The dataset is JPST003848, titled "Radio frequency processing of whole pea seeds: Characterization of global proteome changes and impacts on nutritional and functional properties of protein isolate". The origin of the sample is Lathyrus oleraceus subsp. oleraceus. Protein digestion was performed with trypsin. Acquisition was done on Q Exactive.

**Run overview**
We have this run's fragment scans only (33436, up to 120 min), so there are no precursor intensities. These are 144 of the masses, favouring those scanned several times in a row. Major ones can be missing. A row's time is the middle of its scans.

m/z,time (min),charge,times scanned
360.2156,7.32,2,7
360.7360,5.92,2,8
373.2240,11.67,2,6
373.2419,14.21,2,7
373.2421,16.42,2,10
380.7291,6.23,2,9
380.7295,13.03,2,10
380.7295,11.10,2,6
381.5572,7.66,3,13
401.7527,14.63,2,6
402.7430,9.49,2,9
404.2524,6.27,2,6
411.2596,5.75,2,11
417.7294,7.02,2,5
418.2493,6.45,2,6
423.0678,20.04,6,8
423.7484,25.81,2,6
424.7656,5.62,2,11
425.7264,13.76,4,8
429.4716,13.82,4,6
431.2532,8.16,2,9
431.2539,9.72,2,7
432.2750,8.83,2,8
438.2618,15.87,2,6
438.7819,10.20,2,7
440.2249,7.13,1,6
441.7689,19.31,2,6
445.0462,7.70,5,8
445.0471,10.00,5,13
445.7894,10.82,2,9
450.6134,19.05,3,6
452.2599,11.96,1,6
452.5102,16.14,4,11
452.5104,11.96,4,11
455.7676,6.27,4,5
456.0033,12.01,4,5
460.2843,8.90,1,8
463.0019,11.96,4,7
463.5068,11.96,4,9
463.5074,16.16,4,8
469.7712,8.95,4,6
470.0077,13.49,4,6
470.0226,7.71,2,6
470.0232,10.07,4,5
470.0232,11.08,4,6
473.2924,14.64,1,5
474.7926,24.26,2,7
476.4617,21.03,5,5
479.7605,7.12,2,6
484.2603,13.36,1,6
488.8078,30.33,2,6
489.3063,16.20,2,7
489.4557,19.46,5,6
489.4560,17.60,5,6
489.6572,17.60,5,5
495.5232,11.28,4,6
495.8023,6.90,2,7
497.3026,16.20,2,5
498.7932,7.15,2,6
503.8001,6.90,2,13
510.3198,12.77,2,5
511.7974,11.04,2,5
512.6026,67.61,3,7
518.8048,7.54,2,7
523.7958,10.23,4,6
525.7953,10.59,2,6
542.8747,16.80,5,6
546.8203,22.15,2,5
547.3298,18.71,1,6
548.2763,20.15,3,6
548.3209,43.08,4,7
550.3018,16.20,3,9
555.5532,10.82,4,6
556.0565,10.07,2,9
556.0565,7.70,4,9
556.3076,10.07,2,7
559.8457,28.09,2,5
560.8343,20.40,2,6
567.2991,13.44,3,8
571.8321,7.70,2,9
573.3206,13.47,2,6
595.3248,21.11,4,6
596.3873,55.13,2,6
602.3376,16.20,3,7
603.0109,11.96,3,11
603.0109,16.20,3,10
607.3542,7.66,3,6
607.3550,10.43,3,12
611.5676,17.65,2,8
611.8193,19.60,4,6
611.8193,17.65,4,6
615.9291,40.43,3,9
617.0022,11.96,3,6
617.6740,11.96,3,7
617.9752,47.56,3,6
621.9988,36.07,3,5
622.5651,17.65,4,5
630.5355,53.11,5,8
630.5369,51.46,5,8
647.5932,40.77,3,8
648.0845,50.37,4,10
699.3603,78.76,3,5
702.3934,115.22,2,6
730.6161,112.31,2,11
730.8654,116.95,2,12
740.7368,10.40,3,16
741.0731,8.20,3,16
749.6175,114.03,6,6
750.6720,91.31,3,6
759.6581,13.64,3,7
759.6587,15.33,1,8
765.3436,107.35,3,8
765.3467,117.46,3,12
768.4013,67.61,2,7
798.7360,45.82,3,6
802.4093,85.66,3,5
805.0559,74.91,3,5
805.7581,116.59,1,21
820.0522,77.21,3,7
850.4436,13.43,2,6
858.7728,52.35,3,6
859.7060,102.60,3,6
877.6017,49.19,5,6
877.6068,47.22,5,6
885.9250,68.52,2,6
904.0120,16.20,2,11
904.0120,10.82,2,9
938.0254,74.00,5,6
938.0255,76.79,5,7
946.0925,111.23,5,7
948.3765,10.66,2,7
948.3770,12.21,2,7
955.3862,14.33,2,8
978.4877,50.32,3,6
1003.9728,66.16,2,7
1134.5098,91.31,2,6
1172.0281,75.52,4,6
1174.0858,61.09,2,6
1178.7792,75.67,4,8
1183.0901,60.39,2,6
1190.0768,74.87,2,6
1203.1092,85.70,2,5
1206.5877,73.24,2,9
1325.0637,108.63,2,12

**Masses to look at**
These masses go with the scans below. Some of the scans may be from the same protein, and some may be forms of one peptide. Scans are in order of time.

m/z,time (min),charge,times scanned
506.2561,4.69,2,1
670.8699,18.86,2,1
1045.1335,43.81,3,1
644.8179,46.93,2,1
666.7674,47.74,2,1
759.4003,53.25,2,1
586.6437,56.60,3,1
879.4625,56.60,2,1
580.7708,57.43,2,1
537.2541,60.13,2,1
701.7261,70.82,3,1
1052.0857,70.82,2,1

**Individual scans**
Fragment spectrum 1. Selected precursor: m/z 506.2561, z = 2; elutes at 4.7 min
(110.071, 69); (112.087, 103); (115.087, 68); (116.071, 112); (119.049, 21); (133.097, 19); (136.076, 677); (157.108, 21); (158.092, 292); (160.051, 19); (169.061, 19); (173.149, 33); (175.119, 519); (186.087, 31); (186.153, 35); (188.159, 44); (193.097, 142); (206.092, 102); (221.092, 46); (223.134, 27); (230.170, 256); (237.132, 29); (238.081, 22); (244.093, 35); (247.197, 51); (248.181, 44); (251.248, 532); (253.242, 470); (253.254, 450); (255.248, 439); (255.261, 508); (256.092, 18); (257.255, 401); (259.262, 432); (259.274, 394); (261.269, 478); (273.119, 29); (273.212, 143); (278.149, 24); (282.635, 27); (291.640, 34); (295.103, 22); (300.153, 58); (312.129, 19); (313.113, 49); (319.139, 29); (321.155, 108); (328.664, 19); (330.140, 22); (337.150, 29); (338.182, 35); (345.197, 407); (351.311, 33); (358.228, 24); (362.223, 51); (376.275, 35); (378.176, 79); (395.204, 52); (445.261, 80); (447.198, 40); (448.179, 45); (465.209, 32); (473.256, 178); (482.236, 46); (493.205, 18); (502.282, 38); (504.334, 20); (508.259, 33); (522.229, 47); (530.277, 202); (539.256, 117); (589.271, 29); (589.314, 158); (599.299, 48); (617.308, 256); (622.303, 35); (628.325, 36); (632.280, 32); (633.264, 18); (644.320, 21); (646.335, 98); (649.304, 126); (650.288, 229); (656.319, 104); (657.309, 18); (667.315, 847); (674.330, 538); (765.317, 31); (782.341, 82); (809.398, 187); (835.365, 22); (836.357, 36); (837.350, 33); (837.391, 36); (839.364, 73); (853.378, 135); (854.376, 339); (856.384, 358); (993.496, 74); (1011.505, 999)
Proposed peptide: (+229.16)-DQGSGYR
Est. probability: 99%
Interpreted peaks:
175.119  y1
338.182  y2
395.204  y3
482.236  y4
539.256  y5
667.315  y6
345.197  b1
473.256  b2
530.277  b3
617.308  b4
674.330  b5
837.391  b6
157.108  y1-H2O
158.092  y1-NH3
321.155  y2-NH3
378.176  y3-NH3
465.209  y4-NH3
522.229  y5-NH3
649.304  y6-H2O
650.288  y6-NH3
599.299  b4-H2O
656.319  b5-H2O
657.309  b5-NH3
445.261  a2
502.282  a3
589.314  a4
646.335  a5
809.398  a6
1011.505  prec
273.119  internal QGS
330.140  internal QGSG
112.087  immonium R-NH3
136.076  immonium Y
230.170  cleaved tag

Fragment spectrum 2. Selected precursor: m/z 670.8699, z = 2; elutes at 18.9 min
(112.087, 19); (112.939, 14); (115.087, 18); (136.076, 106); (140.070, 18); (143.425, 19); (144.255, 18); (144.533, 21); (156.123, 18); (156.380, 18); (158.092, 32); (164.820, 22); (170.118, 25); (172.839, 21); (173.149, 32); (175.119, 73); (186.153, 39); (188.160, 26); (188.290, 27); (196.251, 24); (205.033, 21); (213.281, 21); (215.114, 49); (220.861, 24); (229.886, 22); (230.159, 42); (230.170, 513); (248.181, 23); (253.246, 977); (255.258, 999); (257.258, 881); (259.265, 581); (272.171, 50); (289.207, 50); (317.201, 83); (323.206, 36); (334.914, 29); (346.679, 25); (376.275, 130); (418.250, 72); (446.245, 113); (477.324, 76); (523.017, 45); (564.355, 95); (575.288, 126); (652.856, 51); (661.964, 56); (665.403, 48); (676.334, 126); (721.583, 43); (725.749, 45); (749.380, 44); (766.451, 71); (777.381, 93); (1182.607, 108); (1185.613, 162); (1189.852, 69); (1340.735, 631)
Proposed peptide: (+229.16)-SEETTSTK(+229.16)
Est. probability: 99%
Interpreted peaks:
376.275  y1
477.324  y2
564.355  y3
665.403  y4
766.451  y5
317.201  b1
446.245  b2
575.288  b3
676.334  b4
777.381  b5
289.207  a1
418.250  a2
1340.735  prec
230.170  cleaved tag

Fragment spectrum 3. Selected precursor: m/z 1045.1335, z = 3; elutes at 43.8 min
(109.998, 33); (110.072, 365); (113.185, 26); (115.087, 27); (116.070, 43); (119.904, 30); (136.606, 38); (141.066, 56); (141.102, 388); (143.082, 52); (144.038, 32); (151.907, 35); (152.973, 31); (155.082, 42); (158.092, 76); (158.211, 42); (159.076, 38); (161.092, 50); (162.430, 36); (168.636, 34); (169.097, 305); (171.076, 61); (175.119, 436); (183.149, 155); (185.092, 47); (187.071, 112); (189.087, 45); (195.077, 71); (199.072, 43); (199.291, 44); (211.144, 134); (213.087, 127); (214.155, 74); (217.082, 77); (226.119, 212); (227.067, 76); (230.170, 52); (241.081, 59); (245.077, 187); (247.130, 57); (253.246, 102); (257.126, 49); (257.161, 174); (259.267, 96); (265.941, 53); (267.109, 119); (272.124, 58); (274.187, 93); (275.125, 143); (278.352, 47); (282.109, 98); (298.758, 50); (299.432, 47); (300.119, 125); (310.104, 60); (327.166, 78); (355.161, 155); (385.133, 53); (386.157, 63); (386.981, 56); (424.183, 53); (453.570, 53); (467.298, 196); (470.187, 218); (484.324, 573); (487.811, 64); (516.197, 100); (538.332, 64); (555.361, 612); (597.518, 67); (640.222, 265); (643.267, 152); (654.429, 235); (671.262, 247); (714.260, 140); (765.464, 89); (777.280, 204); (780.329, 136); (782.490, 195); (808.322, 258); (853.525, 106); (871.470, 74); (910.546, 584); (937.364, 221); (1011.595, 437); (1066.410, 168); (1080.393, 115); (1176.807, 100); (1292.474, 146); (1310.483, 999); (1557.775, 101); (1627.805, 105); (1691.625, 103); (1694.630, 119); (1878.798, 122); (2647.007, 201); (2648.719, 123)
Proposed peptide: (+42.01)-STSTDHHEEEDVPAGEDEDTGAQVAPIVR
Est. probability: 99%
Interpreted peaks:
175.119  y1
274.187  y2
484.324  y4
555.361  y5
654.429  y6
782.490  y7
853.525  y8
910.546  y9
1011.595  y10
1627.805  y16
671.262  b6
808.322  b7
937.364  b8
1066.410  b9
1310.483  b11
158.092  y1-NH3
257.161  y2-NH3
467.298  y4-NH3
538.332  y5-NH3
765.464  y7-NH3
213.087  b2-H2O
300.119  b3-H2O
516.197  b5-H2O
1292.474  b11-H2O
643.267  a6
780.329  a7
141.066  internal TG-H2O
141.102  internal PA-CO
159.076  internal TG
161.092  internal TS-CO
169.097  internal PA
171.076  internal TS-H2O
183.149  internal PI-CO
187.071  internal GE
189.087  internal TS
199.072  internal TD-H2O
211.144  internal PI
217.082  internal TD
226.119  internal PAG
227.067  internal ED-H2O
245.077  internal ED
247.130  internal HH-CO
257.126  internal GAQ
267.109  internal HE
275.125  internal HH
355.161  internal PAGE
470.187  internal PAGED
110.072  immonium H

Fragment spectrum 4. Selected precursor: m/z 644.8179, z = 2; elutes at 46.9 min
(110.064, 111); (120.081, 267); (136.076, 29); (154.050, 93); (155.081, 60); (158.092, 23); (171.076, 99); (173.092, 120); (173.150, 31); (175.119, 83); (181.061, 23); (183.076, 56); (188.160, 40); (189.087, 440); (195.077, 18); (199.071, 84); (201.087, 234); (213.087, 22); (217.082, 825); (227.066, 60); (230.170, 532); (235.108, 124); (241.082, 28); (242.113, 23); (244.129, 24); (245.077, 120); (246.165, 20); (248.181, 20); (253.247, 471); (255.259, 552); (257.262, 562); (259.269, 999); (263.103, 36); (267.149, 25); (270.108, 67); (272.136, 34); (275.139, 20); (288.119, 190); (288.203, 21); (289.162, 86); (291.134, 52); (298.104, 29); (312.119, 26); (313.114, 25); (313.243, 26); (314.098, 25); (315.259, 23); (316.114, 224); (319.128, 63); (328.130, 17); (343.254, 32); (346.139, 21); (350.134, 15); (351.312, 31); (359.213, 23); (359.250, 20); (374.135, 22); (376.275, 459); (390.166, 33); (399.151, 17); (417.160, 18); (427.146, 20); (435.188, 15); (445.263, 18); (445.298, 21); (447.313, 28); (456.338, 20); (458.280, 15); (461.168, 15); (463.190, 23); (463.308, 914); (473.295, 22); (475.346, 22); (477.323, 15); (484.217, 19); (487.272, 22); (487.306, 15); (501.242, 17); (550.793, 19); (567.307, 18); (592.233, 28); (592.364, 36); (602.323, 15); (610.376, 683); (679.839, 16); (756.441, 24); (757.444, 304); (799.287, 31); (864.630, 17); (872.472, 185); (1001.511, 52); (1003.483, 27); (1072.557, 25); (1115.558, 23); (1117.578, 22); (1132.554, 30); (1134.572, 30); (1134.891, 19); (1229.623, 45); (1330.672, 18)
Proposed peptide: SEAEDFFSK(+229.16)
Est. probability: 99%
Interpreted peaks:
376.275  y1
463.308  y2
610.376  y3
757.444  y4
872.472  y5
1001.511  y6
1072.557  y7
217.082  b2
288.119  b3
417.160  b4
359.250  y1-NH3
445.298  y2-H2O
592.364  y3-H2O
199.071  b2-H2O
270.108  b3-H2O
399.151  b4-H2O
189.087  a2
173.092  internal EA-CO
183.076  internal EA-H2O
201.087  internal EA
227.066  internal ED-H2O
235.108  internal FS
245.077  internal ED
263.103  internal DF
298.104  internal AED-H2O
316.114  internal AED
120.081  immonium F
230.170  cleaved tag

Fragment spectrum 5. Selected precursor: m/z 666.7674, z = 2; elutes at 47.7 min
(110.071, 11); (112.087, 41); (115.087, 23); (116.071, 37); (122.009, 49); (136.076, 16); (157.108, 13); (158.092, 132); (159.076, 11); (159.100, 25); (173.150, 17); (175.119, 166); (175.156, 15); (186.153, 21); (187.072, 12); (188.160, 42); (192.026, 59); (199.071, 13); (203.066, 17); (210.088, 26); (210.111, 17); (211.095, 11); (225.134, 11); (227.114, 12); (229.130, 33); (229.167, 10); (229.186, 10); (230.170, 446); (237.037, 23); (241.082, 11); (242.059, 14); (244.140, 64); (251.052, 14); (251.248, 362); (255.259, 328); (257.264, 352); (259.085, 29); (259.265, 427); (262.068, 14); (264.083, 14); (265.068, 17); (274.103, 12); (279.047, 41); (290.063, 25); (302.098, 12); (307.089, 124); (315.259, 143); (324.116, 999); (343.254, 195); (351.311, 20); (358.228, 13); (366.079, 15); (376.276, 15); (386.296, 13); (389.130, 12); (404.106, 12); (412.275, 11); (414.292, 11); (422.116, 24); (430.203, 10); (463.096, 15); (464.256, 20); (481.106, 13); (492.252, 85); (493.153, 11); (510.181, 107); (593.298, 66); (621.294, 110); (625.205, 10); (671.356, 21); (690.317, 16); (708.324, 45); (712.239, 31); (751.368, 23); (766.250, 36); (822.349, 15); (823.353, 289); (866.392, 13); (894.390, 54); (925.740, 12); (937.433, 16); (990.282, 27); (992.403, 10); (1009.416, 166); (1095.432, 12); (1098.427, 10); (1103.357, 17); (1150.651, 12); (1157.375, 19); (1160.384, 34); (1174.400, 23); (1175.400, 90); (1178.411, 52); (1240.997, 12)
Proposed peptide: [+229.1629]-LC[+45.9877]ESDADC[+45.9877]R
Est. probability: 90%
Interpreted peaks:
175.119  y1
324.116  y2
510.181  y4
625.205  y5
712.239  y6
990.282  y8
343.254  b1
492.252  b2
621.294  b3
708.324  b4
823.353  b5
894.390  b6
1009.416  b7
157.108  y1-H2O
158.092  y1-NH3
307.089  y2-NH3
422.116  y3-NH3
493.153  y4-NH3
690.317  b4-H2O
315.259  a1
464.256  a2
593.298  a3
866.392  a6
159.076  internal DA-CO
187.072  internal DA
203.066  internal SD
251.052  internal C[+45.9877]E-CO
274.103  internal SDA
279.047  internal C[+45.9877]E
302.098  internal DAD
366.079  internal C[+45.9877]ES
389.130  internal SDAD
481.106  internal C[+45.9877]ESD
112.087  immonium R-NH3
230.170  cleaved tag

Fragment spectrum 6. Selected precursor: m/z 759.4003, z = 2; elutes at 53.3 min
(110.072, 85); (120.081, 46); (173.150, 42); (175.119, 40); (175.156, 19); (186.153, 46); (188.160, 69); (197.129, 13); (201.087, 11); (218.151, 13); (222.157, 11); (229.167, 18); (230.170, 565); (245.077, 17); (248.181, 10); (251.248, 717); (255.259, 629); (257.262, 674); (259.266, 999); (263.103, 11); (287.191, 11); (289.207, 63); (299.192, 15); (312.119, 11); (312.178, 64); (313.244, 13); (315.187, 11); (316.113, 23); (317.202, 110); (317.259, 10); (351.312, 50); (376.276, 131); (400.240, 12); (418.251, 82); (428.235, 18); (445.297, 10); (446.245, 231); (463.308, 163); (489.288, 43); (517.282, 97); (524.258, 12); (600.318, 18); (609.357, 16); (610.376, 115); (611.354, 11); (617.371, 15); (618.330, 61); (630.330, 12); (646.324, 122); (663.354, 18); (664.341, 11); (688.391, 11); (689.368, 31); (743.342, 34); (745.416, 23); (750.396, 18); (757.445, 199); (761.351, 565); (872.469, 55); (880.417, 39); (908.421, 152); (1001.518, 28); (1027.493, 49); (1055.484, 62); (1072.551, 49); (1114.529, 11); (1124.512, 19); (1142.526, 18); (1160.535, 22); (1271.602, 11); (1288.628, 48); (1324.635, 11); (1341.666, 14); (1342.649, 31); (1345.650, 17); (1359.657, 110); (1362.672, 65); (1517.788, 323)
Relative to scan 4, the neutral mass is about 229.16 Da heavier. Shared peaks include that scan's y1, y2, y3, y4, y5, y6 and y7. Moved by the same mass: that scan's b2 to 446.245, b3 to 517.282, b4 to 646.324.
Proposed peptide: (+229.16)-SEAEDFFSK(+229.16)
Est. probability: 99%
Interpreted peaks:
376.276  y1
463.308  y2
610.376  y3
757.445  y4
872.469  y5
1001.518  y6
1072.551  y7
317.202  b1
446.245  b2
517.282  b3
646.324  b4
761.351  b5
908.421  b6
1055.484  b7
1142.526  b8
445.297  y2-H2O
428.235  b2-H2O
743.342  b5-H2O
1124.512  b8-H2O
289.207  a1
418.251  a2
489.288  a3
618.330  a4
1027.493  a7
1114.529  a8
750.396  prec-H2O^2
1517.788  prec
316.113  internal AED
120.081  immonium F
230.170  cleaved tag

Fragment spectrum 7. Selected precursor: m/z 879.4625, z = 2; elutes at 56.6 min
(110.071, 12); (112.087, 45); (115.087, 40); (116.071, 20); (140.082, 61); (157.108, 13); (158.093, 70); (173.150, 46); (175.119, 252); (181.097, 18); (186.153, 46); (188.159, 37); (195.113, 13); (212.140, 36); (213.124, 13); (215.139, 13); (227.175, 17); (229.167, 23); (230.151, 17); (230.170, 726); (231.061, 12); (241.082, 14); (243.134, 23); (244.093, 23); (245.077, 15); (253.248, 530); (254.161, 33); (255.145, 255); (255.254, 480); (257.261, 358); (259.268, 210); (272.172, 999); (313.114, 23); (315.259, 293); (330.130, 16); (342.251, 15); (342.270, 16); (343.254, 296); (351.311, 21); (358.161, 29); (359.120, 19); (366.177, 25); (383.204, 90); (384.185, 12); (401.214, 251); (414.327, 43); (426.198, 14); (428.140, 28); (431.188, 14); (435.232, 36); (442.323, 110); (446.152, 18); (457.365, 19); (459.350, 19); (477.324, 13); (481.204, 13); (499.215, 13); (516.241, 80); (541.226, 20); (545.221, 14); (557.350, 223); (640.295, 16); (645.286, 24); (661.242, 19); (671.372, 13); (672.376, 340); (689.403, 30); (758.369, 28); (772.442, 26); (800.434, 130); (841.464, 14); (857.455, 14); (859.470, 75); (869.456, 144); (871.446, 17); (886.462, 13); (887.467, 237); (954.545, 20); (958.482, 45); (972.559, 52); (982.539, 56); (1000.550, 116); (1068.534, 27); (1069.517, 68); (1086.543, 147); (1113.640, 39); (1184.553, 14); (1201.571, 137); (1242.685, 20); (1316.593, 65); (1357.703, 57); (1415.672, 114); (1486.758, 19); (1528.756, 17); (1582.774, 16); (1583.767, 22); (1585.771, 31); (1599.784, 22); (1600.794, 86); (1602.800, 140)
Proposed peptide: (+229.16)-IVDDQSILEDEPR
Est. probability: 99%
Interpreted peaks:
175.119  y1
272.172  y2
401.214  y3
516.241  y4
645.286  y5
758.369  y6
871.446  y7
958.482  y8
1086.543  y9
1201.571  y10
1316.593  y11
1415.672  y12
343.254  b1
442.323  b2
557.350  b3
672.376  b4
800.434  b5
887.467  b6
1000.550  b7
1113.640  b8
1242.685  b9
1357.703  b10
1486.758  b11
157.108  y1-H2O
158.093  y1-NH3
254.161  y2-H2O
255.145  y2-NH3
383.204  y3-H2O
384.185  y3-NH3
499.215  y4-NH3
1068.534  y9-H2O
1069.517  y9-NH3
1184.553  y10-NH3
869.456  b6-H2O
982.539  b7-H2O
315.259  a1
414.327  a2
772.442  a5
859.470  a6
972.559  a7
215.139  internal LE-CO
227.175  internal IL
231.061  internal DD
243.134  internal LE
244.093  internal DQ
245.077  internal ED
330.130  internal VDD
358.161  internal LED
359.120  internal DDQ
446.152  internal DDQS
112.087  immonium R-NH3
230.170  cleaved tag

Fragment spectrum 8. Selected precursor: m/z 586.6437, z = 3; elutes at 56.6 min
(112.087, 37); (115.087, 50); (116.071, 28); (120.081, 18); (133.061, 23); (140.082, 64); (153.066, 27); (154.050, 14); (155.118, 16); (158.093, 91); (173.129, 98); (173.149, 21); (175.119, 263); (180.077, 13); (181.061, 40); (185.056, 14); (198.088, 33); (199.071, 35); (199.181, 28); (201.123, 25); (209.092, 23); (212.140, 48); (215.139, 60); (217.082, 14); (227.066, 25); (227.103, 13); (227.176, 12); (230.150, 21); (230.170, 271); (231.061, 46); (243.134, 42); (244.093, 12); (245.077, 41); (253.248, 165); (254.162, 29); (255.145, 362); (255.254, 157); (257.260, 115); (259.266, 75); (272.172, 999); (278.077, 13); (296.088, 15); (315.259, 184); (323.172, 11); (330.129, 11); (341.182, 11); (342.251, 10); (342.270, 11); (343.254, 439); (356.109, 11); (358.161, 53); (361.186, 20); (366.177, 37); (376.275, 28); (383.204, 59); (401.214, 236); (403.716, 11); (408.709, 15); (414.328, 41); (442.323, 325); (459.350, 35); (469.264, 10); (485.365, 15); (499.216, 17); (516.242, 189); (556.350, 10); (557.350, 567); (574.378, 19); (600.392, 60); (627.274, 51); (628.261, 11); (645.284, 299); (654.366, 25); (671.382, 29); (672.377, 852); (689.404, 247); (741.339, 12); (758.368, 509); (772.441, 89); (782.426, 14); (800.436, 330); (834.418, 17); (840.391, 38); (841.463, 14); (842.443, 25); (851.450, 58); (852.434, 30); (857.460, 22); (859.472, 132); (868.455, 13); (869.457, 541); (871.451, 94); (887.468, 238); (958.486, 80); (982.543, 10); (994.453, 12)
Same neutral mass as scan 7, in a different charge state and at about the same time. Recurring here: scan 7's y1, y2, y3, y4, y5, y6, y7 and y8.
Proposed peptide: (+229.16)-IVDDQSILEDEPR
Est. probability: 99%
Interpreted peaks:
175.119  y1
272.172  y2
401.214  y3
516.242  y4
645.284  y5
758.368  y6
871.451  y7
958.486  y8
343.254  b1
442.323  b2
557.350  b3
672.377  b4
800.436  b5
887.468  b6
158.093  y1-NH3
254.162  y2-H2O
255.145  y2-NH3
383.204  y3-H2O
499.216  y4-NH3
627.274  y5-H2O
628.261  y5-NH3
741.339  y6-NH3
654.366  b4-H2O
782.426  b5-H2O
869.457  b6-H2O
982.543  b7-H2O
315.259  a1
414.328  a2
772.441  a5
859.472  a6
173.129  internal SI-CO
199.181  internal IL-CO
201.123  internal SI
209.092  internal EP-H2O
215.139  internal LE-CO
217.082  internal ED-CO
227.066  internal ED-H2O
227.103  internal EP
227.176  internal IL
231.061  internal DD
243.134  internal LE
244.093  internal DQ
245.077  internal ED
330.129  internal VDD
358.161  internal LED
112.087  immonium R-NH3
230.170  cleaved tag

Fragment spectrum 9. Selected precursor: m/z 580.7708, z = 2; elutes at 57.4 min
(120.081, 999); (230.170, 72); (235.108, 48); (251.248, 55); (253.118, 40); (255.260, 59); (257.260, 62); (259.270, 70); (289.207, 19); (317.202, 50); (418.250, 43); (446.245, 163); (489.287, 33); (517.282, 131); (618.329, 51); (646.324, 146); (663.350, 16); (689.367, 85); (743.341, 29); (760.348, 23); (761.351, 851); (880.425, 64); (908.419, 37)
Relative to scan 6, this peptide measures about 357.26 Da lighter. Recurring here: that scan's b1, b2, b3, b4, b5 and b6. Shifted by that mass: scan 6's y3 to 253.118 (y2 here).
Proposed peptide: (+229.16)-SEAEDFFS
Est. probability: 99%
Interpreted peaks:
253.118  y2
317.202  b1
446.245  b2
517.282  b3
646.324  b4
761.351  b5
908.419  b6
235.108  y2-H2O
743.341  b5-H2O
289.207  a1
418.250  a2
489.287  a3
618.329  a4
880.425  a6
120.081  immonium F
230.170  cleaved tag

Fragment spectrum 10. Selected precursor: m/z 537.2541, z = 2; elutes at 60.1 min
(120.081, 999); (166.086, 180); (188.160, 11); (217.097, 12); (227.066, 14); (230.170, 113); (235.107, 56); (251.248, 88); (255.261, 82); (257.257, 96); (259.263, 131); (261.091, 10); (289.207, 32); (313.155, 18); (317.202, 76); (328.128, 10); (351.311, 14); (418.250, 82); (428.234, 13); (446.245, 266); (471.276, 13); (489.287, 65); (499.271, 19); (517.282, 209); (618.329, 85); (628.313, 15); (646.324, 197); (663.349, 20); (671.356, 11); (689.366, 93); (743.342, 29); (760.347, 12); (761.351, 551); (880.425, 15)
Against scan 9, this peptide measures about 87.03 Da lighter. Shared peaks include scan 9's b1, b2, b3, b4 and b5. Moved by the same mass: that scan's y2 to 166.086 (y1 here).
Proposed peptide: (+229.16)-SEAEDFF
Est. probability: 99%
Interpreted peaks:
166.086  y1
313.155  y2
317.202  b1
446.245  b2
517.282  b3
646.324  b4
761.351  b5
428.234  b2-H2O
499.271  b3-H2O
628.313  b4-H2O
743.342  b5-H2O
289.207  a1
418.250  a2
489.287  a3
618.329  a4
120.081  immonium F
230.170  cleaved tag

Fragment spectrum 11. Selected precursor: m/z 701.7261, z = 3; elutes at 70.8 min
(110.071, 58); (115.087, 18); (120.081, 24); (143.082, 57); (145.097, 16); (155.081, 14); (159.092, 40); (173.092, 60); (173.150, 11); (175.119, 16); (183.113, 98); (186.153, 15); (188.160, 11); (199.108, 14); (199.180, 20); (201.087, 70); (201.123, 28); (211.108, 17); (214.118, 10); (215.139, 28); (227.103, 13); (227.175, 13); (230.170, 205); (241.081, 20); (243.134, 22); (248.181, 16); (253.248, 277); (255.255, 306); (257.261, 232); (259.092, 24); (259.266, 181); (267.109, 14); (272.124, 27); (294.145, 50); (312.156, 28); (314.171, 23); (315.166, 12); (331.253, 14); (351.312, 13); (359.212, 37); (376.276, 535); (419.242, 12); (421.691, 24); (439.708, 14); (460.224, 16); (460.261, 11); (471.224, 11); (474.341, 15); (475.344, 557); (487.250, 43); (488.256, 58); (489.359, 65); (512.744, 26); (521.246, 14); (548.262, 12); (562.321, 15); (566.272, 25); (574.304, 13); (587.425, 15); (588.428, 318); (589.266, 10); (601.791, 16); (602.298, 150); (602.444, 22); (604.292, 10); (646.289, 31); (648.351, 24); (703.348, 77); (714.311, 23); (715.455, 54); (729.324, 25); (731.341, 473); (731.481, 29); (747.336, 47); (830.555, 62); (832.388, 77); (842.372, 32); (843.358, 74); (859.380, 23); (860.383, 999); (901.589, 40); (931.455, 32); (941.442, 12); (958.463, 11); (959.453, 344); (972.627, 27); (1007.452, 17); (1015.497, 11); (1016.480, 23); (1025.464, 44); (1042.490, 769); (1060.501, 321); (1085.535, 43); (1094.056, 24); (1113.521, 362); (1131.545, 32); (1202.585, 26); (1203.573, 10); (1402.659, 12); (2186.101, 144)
Proposed peptide: (+229.16)-EENEEVTAAAELLVK(+229.16)
Est. probability: 99%
Interpreted peaks:
376.276  y1
475.344  y2
588.428  y3
830.555  y5
901.589  y6
972.627  y7
359.212  b1
488.256  b2
602.298  b3
731.341  b4
860.383  b5
959.453  b6
1060.501  b7
1131.545  b8
1402.659  b11
714.311  b4-NH3
842.372  b5-H2O
843.358  b5-NH3
941.442  b6-H2O
1042.490  b7-H2O
1113.521  b8-H2O
460.261  a2
574.304  a3
703.348  a4
832.388  a5
931.455  a6
115.087  internal AA-CO
143.082  internal AA
145.097  internal TA-CO
155.081  internal TA-H2O
173.092  internal TA
183.113  internal VT-H2O
199.180  internal LL-CO
201.087  internal AE
201.123  internal VT
214.118  internal AAA
215.139  internal EL-CO
227.175  internal LL
241.081  internal EE-H2O
243.134  internal EL
259.092  internal EE
272.124  internal AAE
314.171  internal AEL
315.166  internal TAAA
230.170  cleaved tag

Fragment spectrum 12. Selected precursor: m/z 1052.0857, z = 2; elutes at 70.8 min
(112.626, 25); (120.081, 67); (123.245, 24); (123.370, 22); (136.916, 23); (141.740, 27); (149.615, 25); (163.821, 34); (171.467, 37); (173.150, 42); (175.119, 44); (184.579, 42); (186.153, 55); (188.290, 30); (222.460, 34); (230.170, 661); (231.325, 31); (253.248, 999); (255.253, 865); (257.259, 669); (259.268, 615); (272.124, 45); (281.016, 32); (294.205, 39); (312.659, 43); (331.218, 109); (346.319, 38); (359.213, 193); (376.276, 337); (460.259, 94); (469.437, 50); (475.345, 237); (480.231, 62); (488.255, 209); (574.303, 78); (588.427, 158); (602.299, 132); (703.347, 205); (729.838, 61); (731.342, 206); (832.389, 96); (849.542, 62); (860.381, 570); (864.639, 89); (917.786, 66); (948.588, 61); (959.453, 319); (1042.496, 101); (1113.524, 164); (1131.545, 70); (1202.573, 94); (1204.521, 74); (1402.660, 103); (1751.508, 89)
The same neutral mass as scan 11, at another charge and at about the same time. The peaks in common include that scan's b4, b5, b6, b8, b11, y1, y2 and y3.
Proposed peptide: (+229.16)-EENEEVTAAAELLVK(+229.16)
Est. probability: 99%
Interpreted peaks:
376.276  y1
475.345  y2
588.427  y3
359.213  b1
488.255  b2
602.299  b3
731.342  b4
860.381  b5
959.453  b6
1131.545  b8
1202.573  b9
1402.660  b11
1042.496  b7-H2O
1113.524  b8-H2O
331.218  a1
460.259  a2
574.303  a3
703.347  a4
832.389  a5
272.124  internal AAE
230.170  cleaved tag

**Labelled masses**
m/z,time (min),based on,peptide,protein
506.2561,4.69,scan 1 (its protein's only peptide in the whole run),(+229.16)-DQGSGYR,Uncharacterized protein (A0A9D4XZJ5) (rests on one peptide)
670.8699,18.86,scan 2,(+229.16)-SEETTSTK(+229.16),UPTG
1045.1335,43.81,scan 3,(+42.01)-STSTDHHEEEDVPAGEDEDTGAQVAPIVR,Ran-binding protein 1 c (A0A9D5BI24)
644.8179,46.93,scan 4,SEAEDFFSK(+229.16),Albumin-1 D (P62929)
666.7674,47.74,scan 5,[+229.1629]-LC[+45.9877]ESDADC[+45.9877]R,Albumin-1 D (P62929)
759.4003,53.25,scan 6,(+229.16)-SEAEDFFSK(+229.16),Albumin-1 D (P62929)
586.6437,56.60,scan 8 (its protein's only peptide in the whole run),(+229.16)-IVDDQSILEDEPR,fructokinase (A0A9D4X4P7) (rests on one peptide)
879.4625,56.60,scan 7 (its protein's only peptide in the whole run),(+229.16)-IVDDQSILEDEPR,fructokinase (A0A9D4X4P7) (rests on one peptide)
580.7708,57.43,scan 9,(+229.16)-SEAEDFFS,Albumin-1 D (P62929)
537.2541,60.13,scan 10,(+229.16)-SEAEDFF,Albumin-1 D (P62929)
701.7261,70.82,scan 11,(+229.16)-EENEEVTAAAELLVK(+229.16),Ran-binding protein 1 c (A0A9D5BI24)
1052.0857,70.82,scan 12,(+229.16)-EENEEVTAAAELLVK(+229.16),Ran-binding protein 1 c (A0A9D5BI24)

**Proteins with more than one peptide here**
- Scans 3, 11 and 12: 2 peptides of Ran-binding protein 1 c (KIW84_012648, A0A9D5BI24). These scans cover residues 2-30 and 160-174 of its 225 residues.
- Scans 4, 5, 6, 9 and 10: 4 peptides of Albumin-1 D (P62929). These scans cover residues 75-83 and 109-117 of its 130 residues.